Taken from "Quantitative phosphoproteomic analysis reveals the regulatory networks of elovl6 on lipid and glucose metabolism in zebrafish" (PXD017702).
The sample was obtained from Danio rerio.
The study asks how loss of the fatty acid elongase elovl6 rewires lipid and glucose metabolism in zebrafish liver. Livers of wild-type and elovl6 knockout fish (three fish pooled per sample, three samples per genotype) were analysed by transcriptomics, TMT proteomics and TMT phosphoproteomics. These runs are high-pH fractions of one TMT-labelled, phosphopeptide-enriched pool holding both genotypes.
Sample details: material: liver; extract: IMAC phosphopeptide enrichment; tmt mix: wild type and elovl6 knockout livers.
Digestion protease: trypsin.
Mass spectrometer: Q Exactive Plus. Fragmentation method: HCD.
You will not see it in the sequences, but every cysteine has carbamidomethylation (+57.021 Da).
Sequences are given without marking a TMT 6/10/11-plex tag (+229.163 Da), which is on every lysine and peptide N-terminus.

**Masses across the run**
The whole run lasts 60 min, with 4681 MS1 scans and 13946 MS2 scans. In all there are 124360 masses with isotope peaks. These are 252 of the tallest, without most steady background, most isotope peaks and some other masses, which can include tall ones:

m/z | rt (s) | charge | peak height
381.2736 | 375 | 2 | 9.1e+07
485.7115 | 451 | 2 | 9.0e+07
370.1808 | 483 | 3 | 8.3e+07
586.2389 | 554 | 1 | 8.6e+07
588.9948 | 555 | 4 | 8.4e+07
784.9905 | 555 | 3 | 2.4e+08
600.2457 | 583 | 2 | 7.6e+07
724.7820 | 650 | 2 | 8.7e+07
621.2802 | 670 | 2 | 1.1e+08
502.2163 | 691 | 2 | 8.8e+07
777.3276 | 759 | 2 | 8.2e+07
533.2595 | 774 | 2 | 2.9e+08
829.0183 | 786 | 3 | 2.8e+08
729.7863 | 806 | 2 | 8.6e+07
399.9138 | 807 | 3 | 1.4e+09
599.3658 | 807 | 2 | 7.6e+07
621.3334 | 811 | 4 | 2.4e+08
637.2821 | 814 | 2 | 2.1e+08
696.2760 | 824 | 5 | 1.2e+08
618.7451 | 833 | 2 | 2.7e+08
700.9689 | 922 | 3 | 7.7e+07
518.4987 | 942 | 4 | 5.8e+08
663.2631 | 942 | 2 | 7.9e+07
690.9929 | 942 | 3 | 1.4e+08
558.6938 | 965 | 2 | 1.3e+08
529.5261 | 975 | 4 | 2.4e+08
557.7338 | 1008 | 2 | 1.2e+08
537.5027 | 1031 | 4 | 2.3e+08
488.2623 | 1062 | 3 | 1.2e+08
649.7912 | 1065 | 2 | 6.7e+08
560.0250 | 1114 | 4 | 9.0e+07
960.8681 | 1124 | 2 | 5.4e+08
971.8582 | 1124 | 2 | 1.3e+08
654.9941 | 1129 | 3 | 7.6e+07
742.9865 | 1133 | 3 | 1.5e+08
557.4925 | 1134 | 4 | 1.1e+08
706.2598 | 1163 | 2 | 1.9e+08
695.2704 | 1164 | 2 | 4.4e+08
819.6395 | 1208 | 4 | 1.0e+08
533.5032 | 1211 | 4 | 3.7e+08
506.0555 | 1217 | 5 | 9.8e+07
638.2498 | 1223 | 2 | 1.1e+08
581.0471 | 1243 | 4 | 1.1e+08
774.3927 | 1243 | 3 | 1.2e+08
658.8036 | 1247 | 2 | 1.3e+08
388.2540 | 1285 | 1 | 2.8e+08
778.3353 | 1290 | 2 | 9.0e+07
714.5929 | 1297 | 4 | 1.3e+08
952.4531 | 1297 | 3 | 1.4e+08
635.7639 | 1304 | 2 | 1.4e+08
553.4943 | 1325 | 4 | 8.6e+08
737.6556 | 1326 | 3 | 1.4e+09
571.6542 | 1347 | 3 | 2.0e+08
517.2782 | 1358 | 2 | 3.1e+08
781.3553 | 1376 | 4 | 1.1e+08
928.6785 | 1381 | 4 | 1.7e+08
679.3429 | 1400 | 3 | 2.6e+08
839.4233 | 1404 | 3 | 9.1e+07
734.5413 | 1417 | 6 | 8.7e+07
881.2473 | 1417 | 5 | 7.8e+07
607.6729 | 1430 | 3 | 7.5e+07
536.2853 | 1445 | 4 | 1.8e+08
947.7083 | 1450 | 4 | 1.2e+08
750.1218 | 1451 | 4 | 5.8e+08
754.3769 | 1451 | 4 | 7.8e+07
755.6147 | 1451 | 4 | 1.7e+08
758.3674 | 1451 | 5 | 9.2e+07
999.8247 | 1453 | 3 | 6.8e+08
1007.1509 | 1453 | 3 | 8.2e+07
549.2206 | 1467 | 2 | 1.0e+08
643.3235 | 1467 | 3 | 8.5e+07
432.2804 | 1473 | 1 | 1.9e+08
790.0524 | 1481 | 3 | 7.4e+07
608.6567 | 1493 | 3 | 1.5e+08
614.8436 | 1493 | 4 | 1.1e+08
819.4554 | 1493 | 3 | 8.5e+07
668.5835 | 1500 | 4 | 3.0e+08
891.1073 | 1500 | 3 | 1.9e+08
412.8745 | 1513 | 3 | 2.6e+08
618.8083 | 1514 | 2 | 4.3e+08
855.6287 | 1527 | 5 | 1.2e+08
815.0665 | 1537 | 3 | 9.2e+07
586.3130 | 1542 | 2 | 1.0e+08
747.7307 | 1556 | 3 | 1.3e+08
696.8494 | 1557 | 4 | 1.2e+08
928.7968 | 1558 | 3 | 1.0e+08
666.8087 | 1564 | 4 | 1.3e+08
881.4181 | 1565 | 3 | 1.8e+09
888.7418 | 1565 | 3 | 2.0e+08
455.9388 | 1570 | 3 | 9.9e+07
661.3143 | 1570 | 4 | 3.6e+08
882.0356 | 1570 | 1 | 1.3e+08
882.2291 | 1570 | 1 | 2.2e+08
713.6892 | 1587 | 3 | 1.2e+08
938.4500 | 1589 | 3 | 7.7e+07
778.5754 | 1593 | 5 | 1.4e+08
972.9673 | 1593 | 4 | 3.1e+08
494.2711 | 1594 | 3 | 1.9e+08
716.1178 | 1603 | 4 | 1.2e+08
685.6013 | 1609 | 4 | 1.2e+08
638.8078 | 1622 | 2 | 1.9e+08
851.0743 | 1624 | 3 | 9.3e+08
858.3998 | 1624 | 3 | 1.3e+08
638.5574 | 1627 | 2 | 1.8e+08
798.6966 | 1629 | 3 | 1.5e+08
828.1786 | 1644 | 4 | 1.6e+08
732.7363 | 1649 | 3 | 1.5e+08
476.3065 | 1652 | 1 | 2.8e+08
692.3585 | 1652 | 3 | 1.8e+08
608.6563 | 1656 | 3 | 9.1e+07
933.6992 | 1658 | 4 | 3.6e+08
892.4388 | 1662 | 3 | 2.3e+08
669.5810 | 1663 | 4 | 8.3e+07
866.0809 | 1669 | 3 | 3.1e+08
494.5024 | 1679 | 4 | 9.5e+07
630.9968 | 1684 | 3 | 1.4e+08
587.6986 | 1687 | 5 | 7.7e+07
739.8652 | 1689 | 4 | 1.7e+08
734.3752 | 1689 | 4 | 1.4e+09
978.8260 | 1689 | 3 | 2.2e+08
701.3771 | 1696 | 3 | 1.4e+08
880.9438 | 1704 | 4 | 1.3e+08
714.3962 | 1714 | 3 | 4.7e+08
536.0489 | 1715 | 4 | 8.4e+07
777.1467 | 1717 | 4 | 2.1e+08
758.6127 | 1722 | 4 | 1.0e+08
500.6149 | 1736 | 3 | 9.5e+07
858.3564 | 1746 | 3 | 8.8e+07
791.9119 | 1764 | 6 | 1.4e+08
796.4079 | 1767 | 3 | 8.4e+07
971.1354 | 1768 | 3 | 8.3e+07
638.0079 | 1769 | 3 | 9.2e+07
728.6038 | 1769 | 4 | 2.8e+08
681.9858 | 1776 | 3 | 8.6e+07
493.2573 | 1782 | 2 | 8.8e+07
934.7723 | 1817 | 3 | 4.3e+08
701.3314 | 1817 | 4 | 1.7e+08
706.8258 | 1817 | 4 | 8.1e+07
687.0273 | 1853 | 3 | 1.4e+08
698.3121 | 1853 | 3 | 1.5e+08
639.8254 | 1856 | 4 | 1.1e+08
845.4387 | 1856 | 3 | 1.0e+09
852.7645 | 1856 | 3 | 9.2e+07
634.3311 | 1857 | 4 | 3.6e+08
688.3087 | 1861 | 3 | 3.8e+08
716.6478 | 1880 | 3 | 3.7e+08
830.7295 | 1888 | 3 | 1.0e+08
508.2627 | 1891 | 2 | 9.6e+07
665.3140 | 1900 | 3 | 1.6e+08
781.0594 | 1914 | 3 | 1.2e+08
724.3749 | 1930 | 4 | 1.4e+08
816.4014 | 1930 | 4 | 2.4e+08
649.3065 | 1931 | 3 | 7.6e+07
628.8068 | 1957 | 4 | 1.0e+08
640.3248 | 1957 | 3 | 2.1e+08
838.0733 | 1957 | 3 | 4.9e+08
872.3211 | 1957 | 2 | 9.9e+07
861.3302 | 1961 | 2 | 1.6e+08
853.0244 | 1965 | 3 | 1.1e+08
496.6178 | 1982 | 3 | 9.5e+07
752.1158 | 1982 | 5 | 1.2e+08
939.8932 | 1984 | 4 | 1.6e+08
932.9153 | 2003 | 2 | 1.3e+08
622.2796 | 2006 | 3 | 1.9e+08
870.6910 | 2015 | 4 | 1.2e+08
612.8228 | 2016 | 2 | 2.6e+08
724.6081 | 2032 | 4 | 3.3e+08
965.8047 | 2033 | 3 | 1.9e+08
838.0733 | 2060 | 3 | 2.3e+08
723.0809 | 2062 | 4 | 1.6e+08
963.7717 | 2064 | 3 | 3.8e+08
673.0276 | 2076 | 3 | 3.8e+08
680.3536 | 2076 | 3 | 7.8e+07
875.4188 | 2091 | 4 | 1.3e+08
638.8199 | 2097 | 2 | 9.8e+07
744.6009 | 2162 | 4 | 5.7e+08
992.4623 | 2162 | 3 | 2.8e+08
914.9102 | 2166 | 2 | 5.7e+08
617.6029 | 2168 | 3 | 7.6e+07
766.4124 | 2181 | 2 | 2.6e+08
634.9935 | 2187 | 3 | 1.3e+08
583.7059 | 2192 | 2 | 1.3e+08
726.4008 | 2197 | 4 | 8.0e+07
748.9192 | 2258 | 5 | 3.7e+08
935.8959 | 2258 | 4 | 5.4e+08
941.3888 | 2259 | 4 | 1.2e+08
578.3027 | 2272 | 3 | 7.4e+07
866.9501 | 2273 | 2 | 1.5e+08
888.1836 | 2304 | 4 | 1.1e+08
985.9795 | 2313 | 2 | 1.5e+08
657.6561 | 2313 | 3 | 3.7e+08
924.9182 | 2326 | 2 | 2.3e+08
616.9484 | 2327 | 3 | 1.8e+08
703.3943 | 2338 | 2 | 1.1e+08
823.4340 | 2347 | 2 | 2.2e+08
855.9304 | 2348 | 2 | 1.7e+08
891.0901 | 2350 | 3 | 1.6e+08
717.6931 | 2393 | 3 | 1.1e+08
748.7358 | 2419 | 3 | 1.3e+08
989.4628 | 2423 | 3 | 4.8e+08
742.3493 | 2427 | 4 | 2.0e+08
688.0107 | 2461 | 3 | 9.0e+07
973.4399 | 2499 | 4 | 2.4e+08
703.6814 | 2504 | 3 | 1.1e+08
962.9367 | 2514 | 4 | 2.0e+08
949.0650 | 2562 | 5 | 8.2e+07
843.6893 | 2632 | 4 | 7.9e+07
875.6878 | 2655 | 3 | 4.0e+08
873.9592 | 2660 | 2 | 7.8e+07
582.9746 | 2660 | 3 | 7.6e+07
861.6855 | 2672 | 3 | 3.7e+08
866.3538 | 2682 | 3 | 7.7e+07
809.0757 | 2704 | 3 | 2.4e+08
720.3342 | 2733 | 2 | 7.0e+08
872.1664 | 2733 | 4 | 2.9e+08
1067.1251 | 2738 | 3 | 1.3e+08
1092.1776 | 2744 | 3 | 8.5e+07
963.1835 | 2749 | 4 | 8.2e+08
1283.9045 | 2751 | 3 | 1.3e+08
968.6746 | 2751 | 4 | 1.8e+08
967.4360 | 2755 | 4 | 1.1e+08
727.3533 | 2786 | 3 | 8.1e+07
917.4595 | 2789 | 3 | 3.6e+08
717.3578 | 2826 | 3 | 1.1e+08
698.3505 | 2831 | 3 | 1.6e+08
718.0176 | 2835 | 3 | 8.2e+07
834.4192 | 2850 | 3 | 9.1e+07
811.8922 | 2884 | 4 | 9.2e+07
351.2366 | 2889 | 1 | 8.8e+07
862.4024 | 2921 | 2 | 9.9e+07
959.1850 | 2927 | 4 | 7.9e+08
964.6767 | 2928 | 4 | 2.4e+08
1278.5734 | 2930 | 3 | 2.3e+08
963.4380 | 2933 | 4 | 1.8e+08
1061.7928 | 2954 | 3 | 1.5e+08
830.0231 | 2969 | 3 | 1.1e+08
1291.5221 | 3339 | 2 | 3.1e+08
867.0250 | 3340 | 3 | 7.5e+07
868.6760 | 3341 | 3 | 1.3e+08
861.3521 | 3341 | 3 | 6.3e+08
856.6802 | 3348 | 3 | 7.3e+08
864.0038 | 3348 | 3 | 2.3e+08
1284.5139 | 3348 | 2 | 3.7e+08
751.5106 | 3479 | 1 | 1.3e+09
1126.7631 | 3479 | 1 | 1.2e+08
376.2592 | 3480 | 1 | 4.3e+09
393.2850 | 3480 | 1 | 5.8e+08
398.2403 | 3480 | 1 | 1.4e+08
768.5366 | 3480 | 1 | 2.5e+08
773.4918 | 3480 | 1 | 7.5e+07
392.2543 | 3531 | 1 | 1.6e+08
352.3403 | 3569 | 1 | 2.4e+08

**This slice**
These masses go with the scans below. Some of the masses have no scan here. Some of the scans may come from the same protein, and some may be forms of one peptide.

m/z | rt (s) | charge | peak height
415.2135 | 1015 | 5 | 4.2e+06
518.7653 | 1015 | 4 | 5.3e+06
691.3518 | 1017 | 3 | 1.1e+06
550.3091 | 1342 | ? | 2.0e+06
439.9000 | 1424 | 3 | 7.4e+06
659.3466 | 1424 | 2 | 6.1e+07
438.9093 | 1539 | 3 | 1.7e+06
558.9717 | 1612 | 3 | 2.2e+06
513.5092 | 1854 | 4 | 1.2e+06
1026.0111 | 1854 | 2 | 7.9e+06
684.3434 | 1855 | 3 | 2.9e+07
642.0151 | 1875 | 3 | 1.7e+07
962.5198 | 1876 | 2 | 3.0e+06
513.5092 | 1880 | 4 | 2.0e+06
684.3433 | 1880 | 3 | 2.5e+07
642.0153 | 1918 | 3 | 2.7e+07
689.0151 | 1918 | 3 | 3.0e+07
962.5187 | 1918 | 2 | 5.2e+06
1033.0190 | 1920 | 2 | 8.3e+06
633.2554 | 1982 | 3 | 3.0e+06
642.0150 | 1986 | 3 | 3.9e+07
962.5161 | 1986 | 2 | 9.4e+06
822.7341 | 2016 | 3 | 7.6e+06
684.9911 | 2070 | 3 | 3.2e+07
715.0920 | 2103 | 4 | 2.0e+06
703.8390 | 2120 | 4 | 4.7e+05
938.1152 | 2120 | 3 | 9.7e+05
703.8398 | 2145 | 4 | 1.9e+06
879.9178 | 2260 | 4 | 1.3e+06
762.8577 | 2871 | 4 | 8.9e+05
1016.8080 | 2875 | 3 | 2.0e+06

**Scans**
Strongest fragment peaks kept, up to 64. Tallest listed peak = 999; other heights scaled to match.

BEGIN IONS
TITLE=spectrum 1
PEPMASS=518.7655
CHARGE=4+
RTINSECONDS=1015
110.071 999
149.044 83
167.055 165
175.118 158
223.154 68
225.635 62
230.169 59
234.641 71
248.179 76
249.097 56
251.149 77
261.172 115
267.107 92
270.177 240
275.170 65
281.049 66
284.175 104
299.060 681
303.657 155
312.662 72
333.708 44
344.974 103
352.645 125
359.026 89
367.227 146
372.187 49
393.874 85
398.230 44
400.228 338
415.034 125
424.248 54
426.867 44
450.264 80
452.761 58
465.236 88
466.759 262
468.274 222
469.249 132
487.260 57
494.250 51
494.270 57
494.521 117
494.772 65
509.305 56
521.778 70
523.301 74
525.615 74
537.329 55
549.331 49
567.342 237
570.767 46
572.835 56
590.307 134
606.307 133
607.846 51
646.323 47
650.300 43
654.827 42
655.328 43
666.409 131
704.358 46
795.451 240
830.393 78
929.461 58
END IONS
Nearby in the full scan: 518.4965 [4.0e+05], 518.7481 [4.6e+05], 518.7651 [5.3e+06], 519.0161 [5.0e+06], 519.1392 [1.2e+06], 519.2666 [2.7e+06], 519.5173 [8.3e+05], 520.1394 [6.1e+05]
Rank 1: HTVVEHLVSHHS(ph)PQR (99%)
Source protein: Zgc:162623 protein (znf362b, A3KNX0)
Labelled peaks: 175.12 y(1); 400.23 y(3); 352.65 y(5)^2; 570.77 y(9)^2; 367.23 b(1); 468.27 b(2); 234.64 b(2)^2; 567.34 b(3); 284.18 b(3)^2; 666.41 b(4); 333.71 b(4)^2; 795.45 b(5); 398.23 b(5)^2; 466.76 b(6)^2; 523.30 b(7)^2; 572.84 b(8)^2; 469.25 y(4)-H3PO4; 606.31 y(5)-H3PO4; 303.66 y(5)-H3PO4^2; 372.19 y(6)-H3PO4^2; 830.39 y(7)-H3PO4; 929.46 y(8)-H3PO4; 465.24 y(8)-H3PO4^2; 521.78 y(9)-H3PO4^2; 590.31 y(10)-H3PO4^2; 654.83 y(11)-H3PO4^2; 704.36 y(12)-H3PO4^2; 450.26 b(2)-H2O; 225.64 b(2)-H2O^2; 549.33 b(3)-H2O; 275.17 b(3)-H2O^2; 494.27 p-H3PO4^4; 223.15 internal HL-CO; 249.10 internal EH-H2O; 251.15 internal HL; 267.11 internal EH; 110.07 imm(H); 230.17 intact tag; 494.52 p-H3PO4^4 isotope; 494.77 p-H3PO4^4 2nd isotope; 655.33 y(11)-H3PO4^2 isotope

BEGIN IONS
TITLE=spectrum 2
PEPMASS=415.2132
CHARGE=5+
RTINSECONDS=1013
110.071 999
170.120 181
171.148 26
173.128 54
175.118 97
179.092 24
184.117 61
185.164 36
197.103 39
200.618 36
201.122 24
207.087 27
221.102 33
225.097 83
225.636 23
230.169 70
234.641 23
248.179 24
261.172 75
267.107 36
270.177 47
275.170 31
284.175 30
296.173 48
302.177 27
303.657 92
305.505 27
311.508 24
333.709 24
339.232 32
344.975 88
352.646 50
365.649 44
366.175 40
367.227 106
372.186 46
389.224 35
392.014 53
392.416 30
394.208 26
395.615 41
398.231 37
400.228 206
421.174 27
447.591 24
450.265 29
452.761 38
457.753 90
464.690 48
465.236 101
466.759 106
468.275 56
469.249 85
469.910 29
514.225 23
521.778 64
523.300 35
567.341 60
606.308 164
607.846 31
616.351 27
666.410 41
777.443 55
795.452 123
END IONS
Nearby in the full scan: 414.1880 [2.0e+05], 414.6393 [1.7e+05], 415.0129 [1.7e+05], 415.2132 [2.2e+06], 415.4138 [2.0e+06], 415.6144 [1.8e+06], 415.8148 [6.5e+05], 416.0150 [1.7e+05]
The same neutral mass as scan 1, in a different charge state and at about the same time. Shared peaks include scan 1's b(4)^2, b(5), b(5)^2, b(6)^2, b(7)^2, y(1), y(3) and y(5)^2.
Rank 1: HTVVEHLVSHHS(ph)PQR (99%)
Source protein: Zgc:162623 protein (znf362b, A3KNX0)
Labelled peaks: 175.12 y(1); 400.23 y(3); 200.62 y(3)^2; 352.65 y(5)^2; 421.17 y(6)^2; 464.69 y(7)^2; 514.23 y(8)^2; 367.23 b(1); 184.12 b(1)^2; 468.28 b(2); 234.64 b(2)^2; 567.34 b(3); 284.18 b(3)^2; 666.41 b(4); 333.71 b(4)^2; 795.45 b(5); 398.23 b(5)^2; 466.76 b(6)^2; 311.51 b(6)^3; 523.30 b(7)^2; 616.35 b(9)^2; 469.25 y(4)-H3PO4; 606.31 y(5)-H3PO4; 303.66 y(5)-H3PO4^2; 372.19 y(6)-H3PO4^2; 465.24 y(8)-H3PO4^2; 521.78 y(9)-H3PO4^2; 450.27 b(2)-H2O; 225.64 b(2)-H2O^2; 275.17 b(3)-H2O^2; 777.44 b(5)-H2O; 389.22 b(5)-H2O^2; 457.75 b(6)-H2O^2; 339.23 a(1); 395.62 p-H3PO4^5; 173.13 internal TV-CO; 197.10 internal SH-CO; 201.12 internal TV; 207.09 internal SH-H2O; 225.10 internal SH; 267.11 internal EH; 366.18 internal VEH; 110.07 imm(H); 230.17 intact tag

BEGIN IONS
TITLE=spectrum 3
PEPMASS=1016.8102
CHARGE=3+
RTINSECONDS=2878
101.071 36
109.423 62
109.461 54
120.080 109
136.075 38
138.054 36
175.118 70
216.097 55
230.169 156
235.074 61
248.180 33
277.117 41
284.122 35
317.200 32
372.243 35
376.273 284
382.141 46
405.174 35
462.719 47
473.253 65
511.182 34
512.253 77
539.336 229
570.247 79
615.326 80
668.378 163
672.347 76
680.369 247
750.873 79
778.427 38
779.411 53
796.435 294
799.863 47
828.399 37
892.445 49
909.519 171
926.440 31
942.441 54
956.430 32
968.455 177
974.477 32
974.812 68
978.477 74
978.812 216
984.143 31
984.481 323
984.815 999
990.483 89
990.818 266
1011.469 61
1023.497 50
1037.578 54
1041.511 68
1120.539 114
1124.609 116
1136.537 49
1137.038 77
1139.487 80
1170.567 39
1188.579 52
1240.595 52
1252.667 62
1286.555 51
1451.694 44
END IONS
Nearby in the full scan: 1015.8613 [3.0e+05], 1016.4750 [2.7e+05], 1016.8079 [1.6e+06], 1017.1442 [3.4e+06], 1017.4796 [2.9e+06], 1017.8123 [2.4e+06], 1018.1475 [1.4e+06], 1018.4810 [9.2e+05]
Rank 1: AAGGEGSS(ph)NVFSM(ox)FEQSQIQEYK (55%); or AAGGEGS(ph)SNVFSM(ox)FEQSQIQEYK (40%)
Source protein: Myosin regulatory light chain 2, skeletal muscle isoform A (mylpfa, O93409)
Labelled peaks for the first candidate: 376.27 y(1); 539.34 y(2); 668.38 y(3); 796.44 y(4); 909.52 y(5); 1037.58 y(6); 1124.61 y(7); 1252.67 y(8); 372.24 b(2); 615.33 b(5); 672.35 b(6); 1139.49 b(10); 1286.56 b(11); 778.43 y(4)-H2O; 779.41 y(4)-NH3; 828.40 b(8)-H3PO4; 942.44 b(9)-H3PO4; 1041.51 b(10)-H3PO4; 1188.58 b(11)-H3PO4; 984.14 p-H3PO4^3; 382.14 internal FSM(ox); 405.17 internal FEQ; 511.18 internal SM(ox)FE; 101.07 imm(Q); 120.08 imm(F); 136.08 imm(Y); 230.17 intact tag

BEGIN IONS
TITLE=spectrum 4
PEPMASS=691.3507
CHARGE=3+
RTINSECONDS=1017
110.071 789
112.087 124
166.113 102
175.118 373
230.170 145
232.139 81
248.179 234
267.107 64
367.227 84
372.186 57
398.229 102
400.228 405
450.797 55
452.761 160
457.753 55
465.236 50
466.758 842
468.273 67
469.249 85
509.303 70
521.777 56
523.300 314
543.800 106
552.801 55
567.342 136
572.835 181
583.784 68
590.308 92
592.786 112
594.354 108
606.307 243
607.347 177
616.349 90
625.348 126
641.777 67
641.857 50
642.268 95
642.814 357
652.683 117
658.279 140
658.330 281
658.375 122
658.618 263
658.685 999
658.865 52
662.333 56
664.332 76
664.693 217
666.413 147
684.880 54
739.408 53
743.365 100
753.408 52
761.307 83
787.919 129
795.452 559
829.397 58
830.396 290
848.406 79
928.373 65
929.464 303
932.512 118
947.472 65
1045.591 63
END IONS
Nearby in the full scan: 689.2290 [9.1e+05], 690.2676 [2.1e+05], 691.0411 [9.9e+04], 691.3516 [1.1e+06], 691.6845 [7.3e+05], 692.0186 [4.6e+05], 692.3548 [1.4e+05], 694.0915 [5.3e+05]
The same neutral mass as scan 2, in a different charge state and at about the same time. Shared peaks include that scan's b(4), b(5), b(5)^2, b(6)^2, b(7)^2, b(9)^2, y(1) and y(3).
Rank 1: HTVVEHLVSHHS(ph)PQR (99%)
Source protein: Zgc:162623 protein (znf362b, A3KNX0)
Labelled peaks: 175.12 y(1); 400.23 y(3); 928.37 y(7); 367.23 b(1); 468.27 b(2); 567.34 b(3); 666.41 b(4); 795.45 b(5); 398.23 b(5)^2; 932.51 b(6); 466.76 b(6)^2; 1045.59 b(7); 523.30 b(7)^2; 572.84 b(8)^2; 616.35 b(9)^2; 684.88 b(10)^2; 753.41 b(11)^2; 469.25 y(4)-H3PO4; 606.31 y(5)-H3PO4; 743.37 y(6)-H3PO4; 372.19 y(6)-H3PO4^2; 830.40 y(7)-H3PO4; 929.46 y(8)-H3PO4; 465.24 y(8)-H3PO4^2; 521.78 y(9)-H3PO4^2; 590.31 y(10)-H3PO4^2; 457.75 b(6)-H2O^2; 607.35 b(9)-H2O^2; 787.92 b(12)-H3PO4^2; 658.69 p-H3PO4^3; 267.11 internal EH; 110.07 imm(H); 112.09 imm(R-NH3); 230.17 intact tag

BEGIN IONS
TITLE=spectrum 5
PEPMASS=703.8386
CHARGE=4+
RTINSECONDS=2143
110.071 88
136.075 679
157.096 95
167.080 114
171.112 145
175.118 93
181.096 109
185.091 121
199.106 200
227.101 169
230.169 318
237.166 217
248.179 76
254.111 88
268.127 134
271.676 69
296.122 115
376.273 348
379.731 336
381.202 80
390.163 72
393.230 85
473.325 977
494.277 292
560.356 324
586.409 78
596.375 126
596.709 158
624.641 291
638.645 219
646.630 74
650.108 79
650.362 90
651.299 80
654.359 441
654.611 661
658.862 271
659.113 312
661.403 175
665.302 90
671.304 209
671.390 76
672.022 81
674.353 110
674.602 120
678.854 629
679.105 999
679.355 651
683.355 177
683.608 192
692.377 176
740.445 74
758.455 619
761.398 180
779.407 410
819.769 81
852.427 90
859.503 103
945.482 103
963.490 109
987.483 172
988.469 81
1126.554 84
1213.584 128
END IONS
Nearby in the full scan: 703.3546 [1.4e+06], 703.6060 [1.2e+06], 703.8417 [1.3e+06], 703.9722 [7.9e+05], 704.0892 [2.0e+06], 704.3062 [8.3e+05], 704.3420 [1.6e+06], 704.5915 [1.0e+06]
Rank 1: YTPTSPSYSPSS(ph)PEYTPTSPK (70%); or YTPTSPSYSPS(ph)SPEYTPTSPK (15%); or YTPTSPSYS(ph)PSSPEYTPTSPK (5%); or YTPTSPSYSPSSPEY(ph)TPTSPK (5%)
Source protein: DNA-directed RNA polymerase subunit (polr2a, A0A0R4IMS9)
Labelled peaks for the first candidate: 376.27 y(1); 473.33 y(2); 237.17 y(2)^2; 560.36 y(3); 661.40 y(4); 758.46 y(5); 379.73 y(5)^2; 859.50 y(6); 393.23 b(1); 494.28 b(2); 692.38 b(4); 779.41 b(5); 963.49 b(7); 1126.55 b(8); 1213.58 b(9); 271.68 y(3)-H2O^2; 740.45 y(5)-H2O; 761.40 b(5)-H2O; 945.48 b(7)-H2O; 157.10 internal SP-CO; 167.08 internal SP-H2O; 171.11 internal TP-CO; 181.10 internal TP-H2O; 185.09 internal SP; 199.11 internal TP; 227.10 internal PE; 390.16 internal PEY; 136.08 imm(Y); 230.17 intact tag

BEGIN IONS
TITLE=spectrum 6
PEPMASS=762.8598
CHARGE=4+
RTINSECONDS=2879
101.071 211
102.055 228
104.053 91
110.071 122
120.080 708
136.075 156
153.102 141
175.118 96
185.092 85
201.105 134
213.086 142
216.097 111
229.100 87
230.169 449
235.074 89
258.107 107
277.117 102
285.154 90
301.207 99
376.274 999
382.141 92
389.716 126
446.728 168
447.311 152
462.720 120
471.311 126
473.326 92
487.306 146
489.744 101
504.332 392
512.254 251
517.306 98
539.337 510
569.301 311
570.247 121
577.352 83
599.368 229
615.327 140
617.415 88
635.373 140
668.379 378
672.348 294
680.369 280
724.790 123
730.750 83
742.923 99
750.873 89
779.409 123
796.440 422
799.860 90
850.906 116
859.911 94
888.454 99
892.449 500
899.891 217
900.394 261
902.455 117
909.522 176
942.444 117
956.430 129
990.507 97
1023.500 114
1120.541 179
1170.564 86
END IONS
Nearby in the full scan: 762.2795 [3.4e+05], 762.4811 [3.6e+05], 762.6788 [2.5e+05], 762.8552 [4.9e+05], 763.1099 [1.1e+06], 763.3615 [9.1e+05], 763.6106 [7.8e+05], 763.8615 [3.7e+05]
Rank 1: AAGGEGSS(ph)NVFSM(ox)FEQSQIQEYK (45%); or AAGGEGS(ph)SNVFSM(ox)FEQSQIQEYK (40%)
Source protein: Myosin regulatory light chain 2, skeletal muscle isoform A (mylpfa, O93409)
Labelled peaks for the first candidate: 376.27 y(1); 539.34 y(2); 668.38 y(3); 796.44 y(4); 909.52 y(5); 301.21 b(1); 615.33 b(5); 672.35 b(6); 779.41 y(4)-NH3; 389.72 y(4)-H2O^2; 942.44 b(9)-H3PO4; 382.14 internal FSM(ox); 101.07 imm(Q); 102.06 imm(E); 104.05 imm(M); 120.08 imm(F); 136.08 imm(Y); 230.17 intact tag

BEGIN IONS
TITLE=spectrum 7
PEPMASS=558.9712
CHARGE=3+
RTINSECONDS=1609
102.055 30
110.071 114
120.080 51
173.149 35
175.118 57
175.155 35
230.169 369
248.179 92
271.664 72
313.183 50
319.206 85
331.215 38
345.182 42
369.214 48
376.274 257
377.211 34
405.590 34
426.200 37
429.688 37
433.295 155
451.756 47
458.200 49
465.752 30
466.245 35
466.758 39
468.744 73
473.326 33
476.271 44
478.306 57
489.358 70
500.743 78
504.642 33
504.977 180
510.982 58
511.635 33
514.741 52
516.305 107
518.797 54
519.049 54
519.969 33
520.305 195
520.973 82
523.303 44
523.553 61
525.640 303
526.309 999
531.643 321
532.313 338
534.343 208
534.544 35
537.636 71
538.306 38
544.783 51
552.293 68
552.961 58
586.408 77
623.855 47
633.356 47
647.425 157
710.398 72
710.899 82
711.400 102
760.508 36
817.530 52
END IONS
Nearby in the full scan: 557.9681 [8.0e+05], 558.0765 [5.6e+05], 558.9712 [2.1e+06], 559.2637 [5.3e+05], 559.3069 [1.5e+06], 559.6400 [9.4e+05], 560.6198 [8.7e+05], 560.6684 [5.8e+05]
Rank 1: RSS(ph)M(ox)AGILTGK (50%); or RS(ph)SM(ox)AGILTGK (50%)
Source protein: non-specific serine/threonine protein kinase (mast2, E7F723)
Labelled peaks for the first candidate: 376.27 y(1); 433.30 y(2); 534.34 y(3); 647.43 y(4); 760.51 y(5); 817.53 y(6); 429.69 b(5)^2; 458.20 b(6)^2; 514.74 b(7)^2; 271.66 b(3)-H3PO4^2; 345.18 b(4)-H3PO4^2; 465.75 b(7)-H3PO4^2; 526.31 p-H3PO4^3; 537.64 p-CH4SO^3; 552.96 p-H2O^3; 230.17 intact tag

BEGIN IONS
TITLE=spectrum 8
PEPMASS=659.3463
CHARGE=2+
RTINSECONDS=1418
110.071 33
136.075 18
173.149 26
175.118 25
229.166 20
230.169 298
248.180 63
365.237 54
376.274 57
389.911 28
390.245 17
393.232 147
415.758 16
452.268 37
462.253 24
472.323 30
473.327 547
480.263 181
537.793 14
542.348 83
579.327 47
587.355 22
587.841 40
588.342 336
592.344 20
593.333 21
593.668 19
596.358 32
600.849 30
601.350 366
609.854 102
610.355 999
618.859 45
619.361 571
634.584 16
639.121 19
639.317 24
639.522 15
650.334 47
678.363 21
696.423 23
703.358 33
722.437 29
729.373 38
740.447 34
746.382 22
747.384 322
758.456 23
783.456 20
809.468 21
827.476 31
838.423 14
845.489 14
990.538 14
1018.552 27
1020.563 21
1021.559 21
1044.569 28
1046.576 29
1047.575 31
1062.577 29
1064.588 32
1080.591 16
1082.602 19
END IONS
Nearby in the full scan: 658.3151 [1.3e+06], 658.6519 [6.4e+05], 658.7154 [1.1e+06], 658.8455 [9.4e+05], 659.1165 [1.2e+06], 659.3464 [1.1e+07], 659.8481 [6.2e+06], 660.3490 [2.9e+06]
Rank 1: YSPTS(ph)PK (95%)
Source protein: DNA-directed RNA polymerase subunit (polr2a, A0A0R4IMS9)
Labelled peaks: 376.27 y(1); 473.33 y(2); 838.42 y(5); 393.23 b(1); 480.26 b(2); 678.36 b(4); 542.35 y(3)-H3PO4; 740.45 y(5)-H3PO4; 827.48 y(6)-H3PO4; 462.25 b(2)-H2O; 747.38 b(5)-H3PO4; 365.24 a(1); 452.27 a(2); 610.36 p-H3PO4^2; 650.33 p-H2O^2; 136.08 imm(Y); 230.17 intact tag

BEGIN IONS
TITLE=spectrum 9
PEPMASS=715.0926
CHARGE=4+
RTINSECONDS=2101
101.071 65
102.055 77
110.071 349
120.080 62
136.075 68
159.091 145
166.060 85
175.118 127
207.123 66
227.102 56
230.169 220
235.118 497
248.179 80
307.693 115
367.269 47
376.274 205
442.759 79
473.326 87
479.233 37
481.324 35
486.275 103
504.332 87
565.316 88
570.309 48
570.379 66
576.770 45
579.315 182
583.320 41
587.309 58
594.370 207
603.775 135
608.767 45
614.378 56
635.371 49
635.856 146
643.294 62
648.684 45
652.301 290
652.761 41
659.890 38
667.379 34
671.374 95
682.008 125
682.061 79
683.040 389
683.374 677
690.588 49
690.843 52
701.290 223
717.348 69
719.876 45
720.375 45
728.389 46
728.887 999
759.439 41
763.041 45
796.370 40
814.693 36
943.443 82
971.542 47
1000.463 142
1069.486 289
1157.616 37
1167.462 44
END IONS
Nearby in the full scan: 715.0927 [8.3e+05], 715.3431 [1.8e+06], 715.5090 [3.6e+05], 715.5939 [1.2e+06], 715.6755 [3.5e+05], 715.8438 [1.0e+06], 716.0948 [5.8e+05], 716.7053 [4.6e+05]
Rank 1: RIDAAQSWLADPHS(ph)GPEGEENIR (99%)
Source protein: Vinculin (vclb, A0A0S2I7K2)
Labelled peaks: 175.12 y(1); 717.35 y(6); 943.44 y(8); 1000.46 y(9); 1167.46 y(10); 652.76 y(11)^2; 701.29 y(12)^2; 614.38 b(3); 307.69 b(3)^2; 442.76 b(6)^2; 971.54 b(7); 486.28 b(7)^2; 1157.62 b(8); 579.32 b(8)^2; 635.86 b(9)^2; 671.37 b(10)^2; 728.89 b(11)^2; 1069.49 y(10)-H3PO4; 603.78 y(11)-H3PO4^2; 652.30 y(12)-H3PO4^2; 570.31 b(8)-H2O^2; 719.88 b(11)-H2O^2; 720.38 b(11)-NH3^2; 690.59 p-H3PO4^4; 207.12 internal PH-CO; 227.10 internal PE; 235.12 internal PH; 101.07 imm(Q); 102.06 imm(E); 110.07 imm(H); 159.09 imm(W); 230.17 intact tag; 690.84 p-H3PO4^4 isotope

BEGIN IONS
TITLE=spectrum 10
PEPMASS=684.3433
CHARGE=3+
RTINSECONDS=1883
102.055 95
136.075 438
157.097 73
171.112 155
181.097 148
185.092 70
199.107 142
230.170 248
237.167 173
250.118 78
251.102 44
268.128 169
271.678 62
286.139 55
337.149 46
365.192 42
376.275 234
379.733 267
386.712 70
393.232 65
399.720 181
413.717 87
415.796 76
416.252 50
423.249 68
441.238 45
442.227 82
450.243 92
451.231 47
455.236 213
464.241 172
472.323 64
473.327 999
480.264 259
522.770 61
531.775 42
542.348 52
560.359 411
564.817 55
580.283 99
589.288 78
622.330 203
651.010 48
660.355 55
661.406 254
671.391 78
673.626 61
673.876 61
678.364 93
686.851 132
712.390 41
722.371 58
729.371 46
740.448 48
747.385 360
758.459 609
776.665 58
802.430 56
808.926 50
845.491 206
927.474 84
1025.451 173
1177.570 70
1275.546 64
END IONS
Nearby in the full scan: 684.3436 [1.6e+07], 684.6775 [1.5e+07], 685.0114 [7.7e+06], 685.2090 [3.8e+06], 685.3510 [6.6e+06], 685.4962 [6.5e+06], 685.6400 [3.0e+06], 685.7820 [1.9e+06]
Relative to scan 8, this peptide measures about 733.33 Da heavier. The peaks in common include scan 8's b(1), b(2), b(4), y(1) and y(2).
Rank 1: YSPTS(ph)PTYSPTSPK (98%)
Source protein: DNA-directed RNA polymerase subunit (polr2a, A0A0R4IMS9)
Labelled peaks: 376.28 y(1); 473.33 y(2); 237.17 y(2)^2; 560.36 y(3); 661.41 y(4); 758.46 y(5); 379.73 y(5)^2; 845.49 y(6); 423.25 y(6)^2; 393.23 b(1); 480.26 b(2); 678.36 b(4); 542.35 y(3)-H2O; 271.68 y(3)-H2O^2; 740.45 y(5)-H2O; 660.36 b(4)-H2O; 747.39 b(5)-H3PO4; 1025.45 b(7)-H2O; 1275.55 b(9)-H2O; 157.10 internal SP-CO; 171.11 internal PT-CO; 181.10 internal PT-H2O; 185.09 internal SP; 199.11 internal PT; 251.10 internal YS; 268.13 internal SPT-H2O; 286.14 internal SPT; 136.08 imm(Y); 230.17 intact tag

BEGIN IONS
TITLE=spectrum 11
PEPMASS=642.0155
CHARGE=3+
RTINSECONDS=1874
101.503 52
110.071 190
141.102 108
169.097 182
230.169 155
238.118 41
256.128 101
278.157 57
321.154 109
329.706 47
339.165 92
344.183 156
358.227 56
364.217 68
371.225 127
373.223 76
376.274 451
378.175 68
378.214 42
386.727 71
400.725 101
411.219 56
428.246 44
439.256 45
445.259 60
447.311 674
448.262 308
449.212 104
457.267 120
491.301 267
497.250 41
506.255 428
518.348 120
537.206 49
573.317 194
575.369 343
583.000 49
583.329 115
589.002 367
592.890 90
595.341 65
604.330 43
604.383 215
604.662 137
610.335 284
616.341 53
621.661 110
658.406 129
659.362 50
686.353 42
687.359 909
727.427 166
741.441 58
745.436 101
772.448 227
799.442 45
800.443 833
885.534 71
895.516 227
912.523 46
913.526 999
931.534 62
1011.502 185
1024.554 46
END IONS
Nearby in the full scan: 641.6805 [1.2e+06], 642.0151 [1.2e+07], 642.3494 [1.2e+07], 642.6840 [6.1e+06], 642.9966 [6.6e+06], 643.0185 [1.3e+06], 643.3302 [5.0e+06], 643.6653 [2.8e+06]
Rank 1: GASQNIIPAST(ph)GAAK (90%); or GASQNIIPAS(ph)TGAAK (10%)
Source protein: Glyceraldehyde-3-phosphate dehydrogenase (gapdh, Q5XJ10)
Labelled peaks for the first candidate: 376.27 y(1); 447.31 y(2); 518.35 y(3); 575.37 y(4); 1011.50 y(8); 506.26 y(8)^2; 358.23 b(2); 445.26 b(3); 573.32 b(4); 687.36 b(5); 800.44 b(6); 913.53 b(7); 658.41 y(5)-H3PO4; 329.71 y(5)-H3PO4^2; 745.44 y(6)-H3PO4; 373.22 y(6)-H3PO4^2; 449.21 y(7)-NH3^2; 457.27 y(8)-H3PO4^2; 497.25 y(8)-H2O^2; 610.34 y(10)-H2O^2; 895.52 b(7)-H2O; 659.36 a(5); 772.45 a(6); 885.53 a(7); 141.10 internal PA-CO; 169.10 internal PA; 238.12 internal PAS-H2O; 256.13 internal PAS; 230.17 intact tag

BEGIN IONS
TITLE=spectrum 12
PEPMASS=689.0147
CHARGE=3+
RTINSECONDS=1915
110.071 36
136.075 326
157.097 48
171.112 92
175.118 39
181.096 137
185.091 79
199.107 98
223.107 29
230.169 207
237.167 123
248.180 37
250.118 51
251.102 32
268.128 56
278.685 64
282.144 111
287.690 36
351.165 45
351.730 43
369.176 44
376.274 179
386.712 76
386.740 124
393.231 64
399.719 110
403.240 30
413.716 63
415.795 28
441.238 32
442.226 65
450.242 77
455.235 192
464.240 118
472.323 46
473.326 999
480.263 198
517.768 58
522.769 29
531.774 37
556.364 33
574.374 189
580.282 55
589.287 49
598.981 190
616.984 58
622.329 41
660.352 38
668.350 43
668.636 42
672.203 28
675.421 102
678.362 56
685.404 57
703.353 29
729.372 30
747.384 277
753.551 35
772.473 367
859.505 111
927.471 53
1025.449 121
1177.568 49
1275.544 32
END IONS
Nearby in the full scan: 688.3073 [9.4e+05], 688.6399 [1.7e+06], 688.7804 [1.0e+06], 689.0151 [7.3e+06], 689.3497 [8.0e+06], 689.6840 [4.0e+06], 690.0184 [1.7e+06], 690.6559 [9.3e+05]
Rank 1: YSPTS(ph)PTYSPTTPK (98%)
Source protein: DNA-directed RNA polymerase subunit (polr2a, A0A0R4IMS9)
Labelled peaks: 376.27 y(1); 473.33 y(2); 237.17 y(2)^2; 574.37 y(3); 287.69 y(3)^2; 675.42 y(4); 772.47 y(5); 386.74 y(5)^2; 859.51 y(6); 393.23 b(1); 480.26 b(2); 678.36 b(4); 556.36 y(3)-H2O; 278.69 y(3)-H2O^2; 660.35 b(4)-H2O; 747.38 b(5)-H3PO4; 1025.45 b(7)-H2O; 1275.54 b(9)-H2O; 157.10 internal SP-CO; 171.11 internal PT-CO; 181.10 internal PT-H2O; 185.09 internal SP; 199.11 internal PT; 223.11 internal YS-CO; 251.10 internal YS; 136.08 imm(Y); 230.17 intact tag

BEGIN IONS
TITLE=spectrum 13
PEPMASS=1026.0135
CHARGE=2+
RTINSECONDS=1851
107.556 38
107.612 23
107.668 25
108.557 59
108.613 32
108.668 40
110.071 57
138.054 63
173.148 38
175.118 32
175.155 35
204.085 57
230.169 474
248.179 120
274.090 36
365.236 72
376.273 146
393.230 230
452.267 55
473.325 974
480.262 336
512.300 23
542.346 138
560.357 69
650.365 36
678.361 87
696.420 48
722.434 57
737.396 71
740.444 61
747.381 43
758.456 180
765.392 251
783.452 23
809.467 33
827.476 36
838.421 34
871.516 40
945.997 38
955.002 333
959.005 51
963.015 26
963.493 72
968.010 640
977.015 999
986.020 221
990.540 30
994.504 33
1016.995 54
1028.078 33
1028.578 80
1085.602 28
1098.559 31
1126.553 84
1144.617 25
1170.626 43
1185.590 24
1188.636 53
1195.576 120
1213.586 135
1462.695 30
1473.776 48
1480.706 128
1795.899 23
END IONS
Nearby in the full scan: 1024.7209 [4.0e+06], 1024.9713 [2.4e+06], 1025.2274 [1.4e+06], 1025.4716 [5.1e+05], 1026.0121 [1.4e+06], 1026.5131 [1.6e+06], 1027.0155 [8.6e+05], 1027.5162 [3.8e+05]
Rank 1: YSPTSPTYSPTS(ph)PK (35%); or YSPTSPTYS(ph)PTSPK (35%); or YSPTSPTYSPT(ph)SPK (30%)
Source protein: DNA-directed RNA polymerase subunit (polr2a, A0A0R4IMS9)
Labelled peaks for the first candidate: 376.27 y(1); 473.33 y(2); 838.42 y(5); 393.23 b(1); 480.26 b(2); 678.36 b(4); 765.39 b(5); 963.49 b(7); 1126.55 b(8); 1213.59 b(9); 542.35 y(3)-H3PO4; 740.44 y(5)-H3PO4; 827.48 y(6)-H3PO4; 990.54 y(7)-H3PO4; 1188.64 y(9)-H3PO4; 1473.78 y(12)-H3PO4; 747.38 b(5)-H2O; 1195.58 b(9)-H2O; 1480.71 b(12)-H3PO4; 365.24 a(1); 452.27 a(2); 650.37 a(4); 737.40 a(5); 1098.56 a(8); 1185.59 a(9); 977.02 p-H3PO4^2; 1017.00 p-H2O^2; 230.17 intact tag

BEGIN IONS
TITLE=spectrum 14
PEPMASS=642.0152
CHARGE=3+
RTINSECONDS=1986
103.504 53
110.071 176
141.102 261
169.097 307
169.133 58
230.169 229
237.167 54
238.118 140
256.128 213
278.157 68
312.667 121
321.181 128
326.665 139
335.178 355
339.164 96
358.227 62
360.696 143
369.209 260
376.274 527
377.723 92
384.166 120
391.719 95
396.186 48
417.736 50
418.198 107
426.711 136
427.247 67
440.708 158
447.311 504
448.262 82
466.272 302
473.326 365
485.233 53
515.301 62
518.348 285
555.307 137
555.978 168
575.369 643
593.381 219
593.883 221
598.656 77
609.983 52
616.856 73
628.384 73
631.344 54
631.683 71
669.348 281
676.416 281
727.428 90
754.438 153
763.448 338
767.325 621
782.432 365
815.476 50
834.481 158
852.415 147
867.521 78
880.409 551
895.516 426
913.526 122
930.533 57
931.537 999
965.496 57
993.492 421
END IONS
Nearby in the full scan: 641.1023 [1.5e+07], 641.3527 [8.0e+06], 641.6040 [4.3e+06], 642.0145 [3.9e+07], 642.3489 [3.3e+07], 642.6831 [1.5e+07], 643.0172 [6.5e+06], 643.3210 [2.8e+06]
The same precursor as scan 11, but 2 min later. A modification may sit on another residue here, which would move the fragments between the two sites. The peaks in common include that scan's b(2), y(1), y(2), y(3) and y(4).
Rank 1: GAS(ph)QNIIPASTGAAK (99%)
Source protein: Glyceraldehyde-3-phosphate dehydrogenase (gapdh, Q5XJ10)
Labelled peaks: 376.27 y(1); 447.31 y(2); 518.35 y(3); 575.37 y(4); 676.42 y(5); 763.45 y(6); 834.48 y(7); 931.54 y(8); 466.27 y(8)^2; 358.23 b(2); 767.33 b(5); 880.41 b(6); 993.49 b(7); 913.53 y(8)-H2O; 427.25 b(3)-H3PO4; 555.31 b(4)-H3PO4; 669.35 b(5)-H3PO4; 782.43 b(6)-H3PO4; 895.52 b(7)-H3PO4; 852.42 a(6); 965.50 a(7); 141.10 internal PA-CO; 169.10 internal PA; 238.12 internal PAS-H2O; 256.13 internal PAS; 369.21 internal IPAS; 485.23 internal PASTGA; 230.17 intact tag

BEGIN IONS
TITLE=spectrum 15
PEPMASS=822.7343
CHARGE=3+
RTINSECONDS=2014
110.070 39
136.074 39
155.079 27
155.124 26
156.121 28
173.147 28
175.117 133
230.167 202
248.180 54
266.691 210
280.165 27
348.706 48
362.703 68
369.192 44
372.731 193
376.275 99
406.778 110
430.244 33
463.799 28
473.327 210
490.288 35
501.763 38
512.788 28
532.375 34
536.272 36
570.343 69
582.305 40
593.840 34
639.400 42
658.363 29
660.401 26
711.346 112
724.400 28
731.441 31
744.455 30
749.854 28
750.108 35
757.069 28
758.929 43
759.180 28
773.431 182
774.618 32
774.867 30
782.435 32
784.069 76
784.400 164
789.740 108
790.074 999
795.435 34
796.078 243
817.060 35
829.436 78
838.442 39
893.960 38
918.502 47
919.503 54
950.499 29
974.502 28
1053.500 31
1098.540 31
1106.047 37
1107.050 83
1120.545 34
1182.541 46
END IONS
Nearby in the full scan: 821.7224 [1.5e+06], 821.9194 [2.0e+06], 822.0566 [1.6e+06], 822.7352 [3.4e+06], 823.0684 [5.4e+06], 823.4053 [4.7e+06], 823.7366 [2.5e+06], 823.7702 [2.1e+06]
Rank 1: RKS(ph)NMEEVQDELMYR (99%)
Source protein: Epidermal growth factor receptor kinase substrate 8a isoform X1 (eps8a, A0AC58J5T6)
Labelled peaks: 175.12 y(1); 582.31 y(4); 711.35 y(5); 1053.50 y(8); 1182.54 y(9); 512.79 b(4)^2; 406.78 b(3)-H3PO4^2; 463.80 b(4)-H3PO4^2; 593.84 b(6)-H3PO4^2; 658.36 b(7)-H3PO4^2; 829.44 b(10)-H3PO4^2; 893.96 b(11)-H3PO4^2; 950.50 b(12)-H3PO4^2; 790.07 p-H3PO4^3; 817.06 p-NH3^3; 136.07 imm(Y); 230.17 intact tag

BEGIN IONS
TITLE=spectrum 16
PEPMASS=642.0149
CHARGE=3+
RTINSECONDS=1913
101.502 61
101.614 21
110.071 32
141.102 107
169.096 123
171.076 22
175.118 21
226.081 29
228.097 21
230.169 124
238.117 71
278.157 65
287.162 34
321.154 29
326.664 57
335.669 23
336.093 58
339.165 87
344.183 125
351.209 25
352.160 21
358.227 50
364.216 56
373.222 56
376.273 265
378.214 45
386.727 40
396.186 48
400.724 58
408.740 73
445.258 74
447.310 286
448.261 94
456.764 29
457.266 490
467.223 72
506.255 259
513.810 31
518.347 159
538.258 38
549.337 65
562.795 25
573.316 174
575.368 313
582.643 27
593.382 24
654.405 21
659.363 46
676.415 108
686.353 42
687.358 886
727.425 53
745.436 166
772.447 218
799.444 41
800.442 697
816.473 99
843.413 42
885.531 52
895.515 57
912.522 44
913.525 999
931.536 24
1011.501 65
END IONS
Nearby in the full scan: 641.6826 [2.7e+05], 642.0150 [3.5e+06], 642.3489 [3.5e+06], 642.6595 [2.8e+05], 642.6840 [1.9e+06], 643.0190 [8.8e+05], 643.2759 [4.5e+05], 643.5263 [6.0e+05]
The same precursor as scan 14. A modification may sit on another residue here, which would move the fragments between the two sites. Recurring here: that scan's b(2), y(1), y(2), y(3), y(4) and y(5).
Rank 1: GASQNIIPAS(ph)TGAAK (95%)
Source protein: Glyceraldehyde-3-phosphate dehydrogenase (gapdh, Q5XJ10)
Labelled peaks: 376.27 y(1); 447.31 y(2); 518.35 y(3); 575.37 y(4); 676.42 y(5); 843.41 y(6); 1011.50 y(8); 506.26 y(8)^2; 562.80 y(9)^2; 358.23 b(2); 445.26 b(3); 573.32 b(4); 687.36 b(5); 800.44 b(6); 913.53 b(7); 745.44 y(6)-H3PO4; 373.22 y(6)-H3PO4^2; 816.47 y(7)-H3PO4; 408.74 y(7)-H3PO4^2; 457.27 y(8)-H3PO4^2; 513.81 y(9)-H3PO4^2; 895.52 b(7)-H2O; 659.36 a(5); 772.45 a(6); 885.53 a(7); 141.10 internal PA-CO; 169.10 internal PA; 336.09 internal PAS(ph); 230.17 intact tag

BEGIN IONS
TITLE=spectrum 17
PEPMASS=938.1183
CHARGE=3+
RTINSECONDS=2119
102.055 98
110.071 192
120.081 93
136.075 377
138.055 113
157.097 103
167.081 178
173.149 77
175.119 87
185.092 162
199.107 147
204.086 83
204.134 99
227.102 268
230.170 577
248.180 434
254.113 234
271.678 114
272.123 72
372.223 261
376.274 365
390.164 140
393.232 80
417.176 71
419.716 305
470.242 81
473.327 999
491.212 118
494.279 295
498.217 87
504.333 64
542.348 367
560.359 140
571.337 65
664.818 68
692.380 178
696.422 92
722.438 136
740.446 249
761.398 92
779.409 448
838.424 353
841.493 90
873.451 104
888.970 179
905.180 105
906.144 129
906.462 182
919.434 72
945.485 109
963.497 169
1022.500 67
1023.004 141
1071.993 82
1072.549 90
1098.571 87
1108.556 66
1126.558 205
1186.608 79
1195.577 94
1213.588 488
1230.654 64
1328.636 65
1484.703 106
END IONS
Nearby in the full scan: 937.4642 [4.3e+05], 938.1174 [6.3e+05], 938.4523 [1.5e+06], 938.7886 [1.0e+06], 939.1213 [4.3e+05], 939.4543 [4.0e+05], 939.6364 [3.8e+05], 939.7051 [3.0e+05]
Rank 1: YTPTSPSYSPSSPEYTPTS(ph)PK (90%); or YTPTSPSYSPSSPEYTPT(ph)SPK (10%)
Source protein: DNA-directed RNA polymerase subunit (polr2a, A0A0R4IMS9)
Labelled peaks for the first candidate: 376.27 y(1); 473.33 y(2); 838.42 y(5); 419.72 y(5)^2; 470.24 y(6)^2; 1328.64 y(9); 664.82 y(9)^2; 393.23 b(1); 494.28 b(2); 692.38 b(4); 779.41 b(5); 963.50 b(7); 1126.56 b(8); 1213.59 b(9); 1484.70 b(12); 542.35 y(3)-H3PO4; 271.68 y(3)-H3PO4^2; 740.45 y(5)-H3PO4; 841.49 y(6)-H3PO4; 1230.65 y(9)-H3PO4; 761.40 b(5)-H2O; 945.49 b(7)-H2O; 1108.56 b(8)-H2O; 1195.58 b(9)-H2O; 157.10 internal SP-CO; 167.08 internal SP-H2O; 185.09 internal SP; 199.11 internal TP; 227.10 internal PE; 254.11 internal SPS-H2O; 272.12 internal SPS; 390.16 internal PEY; 491.21 internal PEYT; 498.22 internal PSSPE; 102.06 imm(E); 136.08 imm(Y); 230.17 intact tag

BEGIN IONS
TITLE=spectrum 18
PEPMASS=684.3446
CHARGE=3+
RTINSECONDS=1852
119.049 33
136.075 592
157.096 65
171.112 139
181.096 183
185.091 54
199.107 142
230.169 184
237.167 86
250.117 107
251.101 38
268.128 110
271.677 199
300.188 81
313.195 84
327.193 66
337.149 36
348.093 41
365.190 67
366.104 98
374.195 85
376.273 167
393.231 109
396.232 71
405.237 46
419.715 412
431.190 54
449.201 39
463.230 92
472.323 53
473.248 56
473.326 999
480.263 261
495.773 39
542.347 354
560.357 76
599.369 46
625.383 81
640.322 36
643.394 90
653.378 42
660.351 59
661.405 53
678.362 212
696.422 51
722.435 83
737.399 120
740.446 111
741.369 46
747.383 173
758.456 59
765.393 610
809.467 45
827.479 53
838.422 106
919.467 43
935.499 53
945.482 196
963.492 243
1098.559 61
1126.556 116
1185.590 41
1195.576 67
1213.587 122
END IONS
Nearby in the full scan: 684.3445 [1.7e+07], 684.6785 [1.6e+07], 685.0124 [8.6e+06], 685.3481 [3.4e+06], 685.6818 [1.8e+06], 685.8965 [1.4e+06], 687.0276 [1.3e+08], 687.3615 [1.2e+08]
The same precursor as scan 10. A modification may sit on another residue here, which would move the fragments between the two sites. Shared peaks include that scan's b(1), b(2), b(4), y(1), y(2) and y(2)^2.
Rank 1: YSPTSPTYSPTS(ph)PK (98%)
Source protein: DNA-directed RNA polymerase subunit (polr2a, A0A0R4IMS9)
Labelled peaks: 376.27 y(1); 473.33 y(2); 237.17 y(2)^2; 640.32 y(3); 741.37 y(4); 838.42 y(5); 419.72 y(5)^2; 463.23 y(6)^2; 393.23 b(1); 480.26 b(2); 678.36 b(4); 765.39 b(5); 963.49 b(7); 1126.56 b(8); 1213.59 b(9); 542.35 y(3)-H3PO4; 271.68 y(3)-H3PO4^2; 643.39 y(4)-H3PO4; 740.45 y(5)-H3PO4; 827.48 y(6)-H3PO4; 495.77 y(7)-H3PO4^2; 660.35 b(4)-H2O; 747.38 b(5)-H2O; 945.48 b(7)-H2O; 1195.58 b(9)-H2O; 737.40 a(5); 935.50 a(7); 1098.56 a(8); 1185.59 a(9); 157.10 internal SP-CO; 171.11 internal PT-CO; 181.10 internal PT-H2O; 185.09 internal SP; 199.11 internal PT; 251.10 internal YS; 348.09 internal PTS(ph)-H2O; 366.10 internal PTS(ph); 449.20 internal SPTY; 136.08 imm(Y); 230.17 intact tag

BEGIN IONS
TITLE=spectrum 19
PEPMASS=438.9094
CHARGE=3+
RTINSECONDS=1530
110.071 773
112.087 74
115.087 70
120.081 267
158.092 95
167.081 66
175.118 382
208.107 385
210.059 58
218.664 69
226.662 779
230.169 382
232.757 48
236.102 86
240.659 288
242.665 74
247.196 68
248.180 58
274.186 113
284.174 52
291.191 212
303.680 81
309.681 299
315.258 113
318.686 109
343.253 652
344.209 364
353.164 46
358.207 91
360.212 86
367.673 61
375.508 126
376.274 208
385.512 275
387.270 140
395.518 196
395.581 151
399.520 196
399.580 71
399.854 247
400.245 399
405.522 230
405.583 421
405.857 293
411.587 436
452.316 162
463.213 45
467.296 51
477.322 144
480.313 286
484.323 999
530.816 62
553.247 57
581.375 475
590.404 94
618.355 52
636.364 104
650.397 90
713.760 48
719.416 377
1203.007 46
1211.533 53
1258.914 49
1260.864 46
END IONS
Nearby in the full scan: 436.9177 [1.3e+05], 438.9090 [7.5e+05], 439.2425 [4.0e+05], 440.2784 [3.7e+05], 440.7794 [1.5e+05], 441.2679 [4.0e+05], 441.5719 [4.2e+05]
Rank 1: LHSS(ph)PPLVR (95%)
Source protein: non-specific serine/threonine protein kinase (mast2, E7F723)
Labelled peaks: 175.12 y(1); 274.19 y(2); 387.27 y(3); 484.32 y(4); 242.67 y(4)^2; 581.38 y(5); 291.19 y(5)^2; 343.25 b(1); 480.31 b(2); 240.66 b(2)^2; 284.17 b(3)^2; 367.67 b(4)^2; 158.09 y(1)-NH3; 467.30 y(4)-NH3; 650.40 y(6)-H3PO4; 636.36 b(4)-H3PO4; 318.69 b(4)-H3PO4^2; 315.26 a(1); 452.32 a(2); 110.07 imm(H); 112.09 imm(R-NH3); 230.17 intact tag

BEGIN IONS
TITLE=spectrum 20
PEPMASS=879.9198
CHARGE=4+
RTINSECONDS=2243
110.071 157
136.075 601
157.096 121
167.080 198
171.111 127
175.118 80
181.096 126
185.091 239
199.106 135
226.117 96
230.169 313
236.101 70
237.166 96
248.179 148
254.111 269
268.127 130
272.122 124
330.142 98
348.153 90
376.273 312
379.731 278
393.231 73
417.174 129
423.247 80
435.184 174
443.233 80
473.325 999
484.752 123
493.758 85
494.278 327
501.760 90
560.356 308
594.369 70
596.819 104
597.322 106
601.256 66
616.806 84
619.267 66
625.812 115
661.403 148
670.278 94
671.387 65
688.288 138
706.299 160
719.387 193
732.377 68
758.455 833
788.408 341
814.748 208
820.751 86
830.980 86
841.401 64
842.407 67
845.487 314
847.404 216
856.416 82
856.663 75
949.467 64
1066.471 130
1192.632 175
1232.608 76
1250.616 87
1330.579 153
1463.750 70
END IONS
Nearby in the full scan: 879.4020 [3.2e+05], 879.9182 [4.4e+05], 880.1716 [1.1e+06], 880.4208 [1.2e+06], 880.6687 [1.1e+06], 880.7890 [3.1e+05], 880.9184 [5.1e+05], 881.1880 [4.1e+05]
Relative to scan 8, the neutral mass is about 2198.97 Da heavier. Shared peaks include scan 8's b(1), y(1) and y(2).
Rank 1: YTPQS(ph)PTYTPSSPSYSPSSPSYSPTSPK (99%)
Source protein: DNA-directed RNA polymerase subunit (polr2a, A0A0R4IMS9)
Labelled peaks: 376.27 y(1); 473.33 y(2); 237.17 y(2)^2; 560.36 y(3); 661.40 y(4); 758.46 y(5); 379.73 y(5)^2; 845.49 y(6); 423.25 y(6)^2; 1192.63 y(9); 596.82 y(9)^2; 1463.75 y(12); 732.38 y(12)^2; 949.47 y(16)^2; 393.23 b(1); 494.28 b(2); 719.39 b(4); 788.41 b(5)-H3PO4; 1066.47 b(7)-H2O; 1250.62 b(9)-H3PO4; 1330.58 b(9)-H2O; 157.10 internal PS-CO; 167.08 internal PS-H2O; 171.11 internal TP-CO; 181.10 internal TP-H2O; 185.09 internal PS; 199.11 internal TP; 226.12 internal PQ; 254.11 internal PSS-H2O; 272.12 internal PSS; 330.14 internal PSY-H2O; 348.15 internal PSY; 435.18 internal SPSY; 619.27 internal PSSPSY; 136.08 imm(Y); 230.17 intact tag; 597.32 y(9)^2 isotope

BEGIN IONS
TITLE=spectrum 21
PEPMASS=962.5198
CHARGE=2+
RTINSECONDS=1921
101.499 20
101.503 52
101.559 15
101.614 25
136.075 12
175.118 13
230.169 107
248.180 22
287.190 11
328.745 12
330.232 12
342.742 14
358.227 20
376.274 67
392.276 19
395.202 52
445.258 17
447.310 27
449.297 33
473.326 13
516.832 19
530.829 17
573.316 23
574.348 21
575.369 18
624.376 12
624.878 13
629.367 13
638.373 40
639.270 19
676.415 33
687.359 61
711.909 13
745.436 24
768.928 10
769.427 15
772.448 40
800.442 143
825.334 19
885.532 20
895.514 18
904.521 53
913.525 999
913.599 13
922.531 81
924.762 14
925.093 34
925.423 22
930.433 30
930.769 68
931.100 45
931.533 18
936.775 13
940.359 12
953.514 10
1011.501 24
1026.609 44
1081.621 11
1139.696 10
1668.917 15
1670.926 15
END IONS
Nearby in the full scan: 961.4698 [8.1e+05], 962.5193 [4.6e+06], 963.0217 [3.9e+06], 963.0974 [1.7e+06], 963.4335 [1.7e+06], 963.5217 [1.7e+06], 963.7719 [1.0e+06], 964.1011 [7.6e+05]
The same neutral mass as scan 11, at another charge. A modification may sit on another residue here, which would move the fragments between the two sites. The peaks in common include that scan's b(4), b(5), b(6), b(7), y(1), y(2), y(4) and y(8).
Rank 1: GASQNIIPAS(ph)TGAAK (98%)
Source protein: Glyceraldehyde-3-phosphate dehydrogenase (gapdh, Q5XJ10)
Labelled peaks: 376.27 y(1); 447.31 y(2); 575.37 y(4); 676.42 y(5); 1011.50 y(8); 287.19 b(1); 358.23 b(2); 445.26 b(3); 573.32 b(4); 687.36 b(5); 800.44 b(6); 913.53 b(7); 1081.62 b(9); 745.44 y(6)-H3PO4; 1026.61 y(9)-H3PO4; 1139.70 y(10)-H3PO4; 895.51 b(7)-H2O; 330.23 a(2); 772.45 a(6); 885.53 a(7); 953.51 p-H2O^2; 230.17 intact tag

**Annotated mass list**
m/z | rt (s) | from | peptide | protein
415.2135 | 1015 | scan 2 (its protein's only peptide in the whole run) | HTVVEHLVSHHS(ph)PQR | znf362b (rests on one peptide)
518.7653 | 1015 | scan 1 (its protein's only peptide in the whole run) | HTVVEHLVSHHS(ph)PQR | znf362b (rests on one peptide)
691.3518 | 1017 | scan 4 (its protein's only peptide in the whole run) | HTVVEHLVSHHS(ph)PQR | znf362b (rests on one peptide)
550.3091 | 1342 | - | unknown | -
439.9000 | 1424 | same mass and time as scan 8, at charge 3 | YSPTS(ph)PK | polr2a
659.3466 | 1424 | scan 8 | YSPTS(ph)PK | polr2a
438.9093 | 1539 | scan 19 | LHSS(ph)PPLVR | mast2
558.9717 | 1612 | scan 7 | RSS(ph)M(ox)AGILTGK (site uncertain) | mast2
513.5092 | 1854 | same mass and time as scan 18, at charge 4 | YSPTSPTYSPTS(ph)PK | polr2a
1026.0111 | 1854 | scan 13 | YSPTSPTYSPTS(ph)PK (site uncertain) | polr2a
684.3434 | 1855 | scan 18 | YSPTSPTYSPTS(ph)PK | polr2a
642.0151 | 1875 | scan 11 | GASQNIIPAST(ph)GAAK (site uncertain) | gapdh
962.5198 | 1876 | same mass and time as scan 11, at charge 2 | GASQNIIPAST(ph)GAAK (site uncertain) | gapdh
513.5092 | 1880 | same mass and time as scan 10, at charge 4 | YSPTS(ph)PTYSPTSPK | polr2a
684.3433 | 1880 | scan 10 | YSPTS(ph)PTYSPTSPK | polr2a
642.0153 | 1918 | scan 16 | GASQNIIPAS(ph)TGAAK | gapdh
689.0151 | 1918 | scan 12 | YSPTS(ph)PTYSPTTPK | polr2a
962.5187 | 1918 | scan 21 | GASQNIIPAS(ph)TGAAK | gapdh
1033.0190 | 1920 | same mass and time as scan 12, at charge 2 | YSPTS(ph)PTYSPTTPK | polr2a
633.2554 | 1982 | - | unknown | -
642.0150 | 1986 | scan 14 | GAS(ph)QNIIPASTGAAK | gapdh
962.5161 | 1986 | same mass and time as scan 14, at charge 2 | GAS(ph)QNIIPASTGAAK | gapdh
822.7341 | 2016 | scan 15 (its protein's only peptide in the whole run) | RKS(ph)NMEEVQDELMYR | eps8a (rests on one peptide)
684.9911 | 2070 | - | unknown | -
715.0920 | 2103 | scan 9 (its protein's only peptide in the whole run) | RIDAAQSWLADPHS(ph)GPEGEENIR | vclb (rests on one peptide)
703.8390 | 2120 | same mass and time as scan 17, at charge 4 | YTPTSPSYSPSSPEYTPTS(ph)PK (site uncertain) | polr2a
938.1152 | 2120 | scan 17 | YTPTSPSYSPSSPEYTPTS(ph)PK (site uncertain) | polr2a
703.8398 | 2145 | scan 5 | YTPTSPSYSPSS(ph)PEYTPTSPK (site uncertain) | polr2a
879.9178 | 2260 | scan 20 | YTPQS(ph)PTYTPSSPSYSPSSPSYSPTSPK | polr2a
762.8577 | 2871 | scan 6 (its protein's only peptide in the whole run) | AAGGEGSS(ph)NVFSM(ox)FEQSQIQEYK (site uncertain) | mylpfa (rests on one peptide)
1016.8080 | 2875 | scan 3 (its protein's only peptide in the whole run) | AAGGEGSS(ph)NVFSM(ox)FEQSQIQEYK (site uncertain) | mylpfa (rests on one peptide)

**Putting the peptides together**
- Scans 5, 8, 10, 12, 13, 17, 18 and 20: 5 peptides of DNA-directed RNA polymerase subunit (polr2a, A0A0R4IMS9). These scans cover residues 1808-1856, 1871-1884 and 1906-1919 of its 1965 residues.
- Scans 7 and 19: 2 peptides of non-specific serine/threonine protein kinase (mast2, E7F723). These scans cover residues 67-77 and 1377-1385 of its 1934 residues.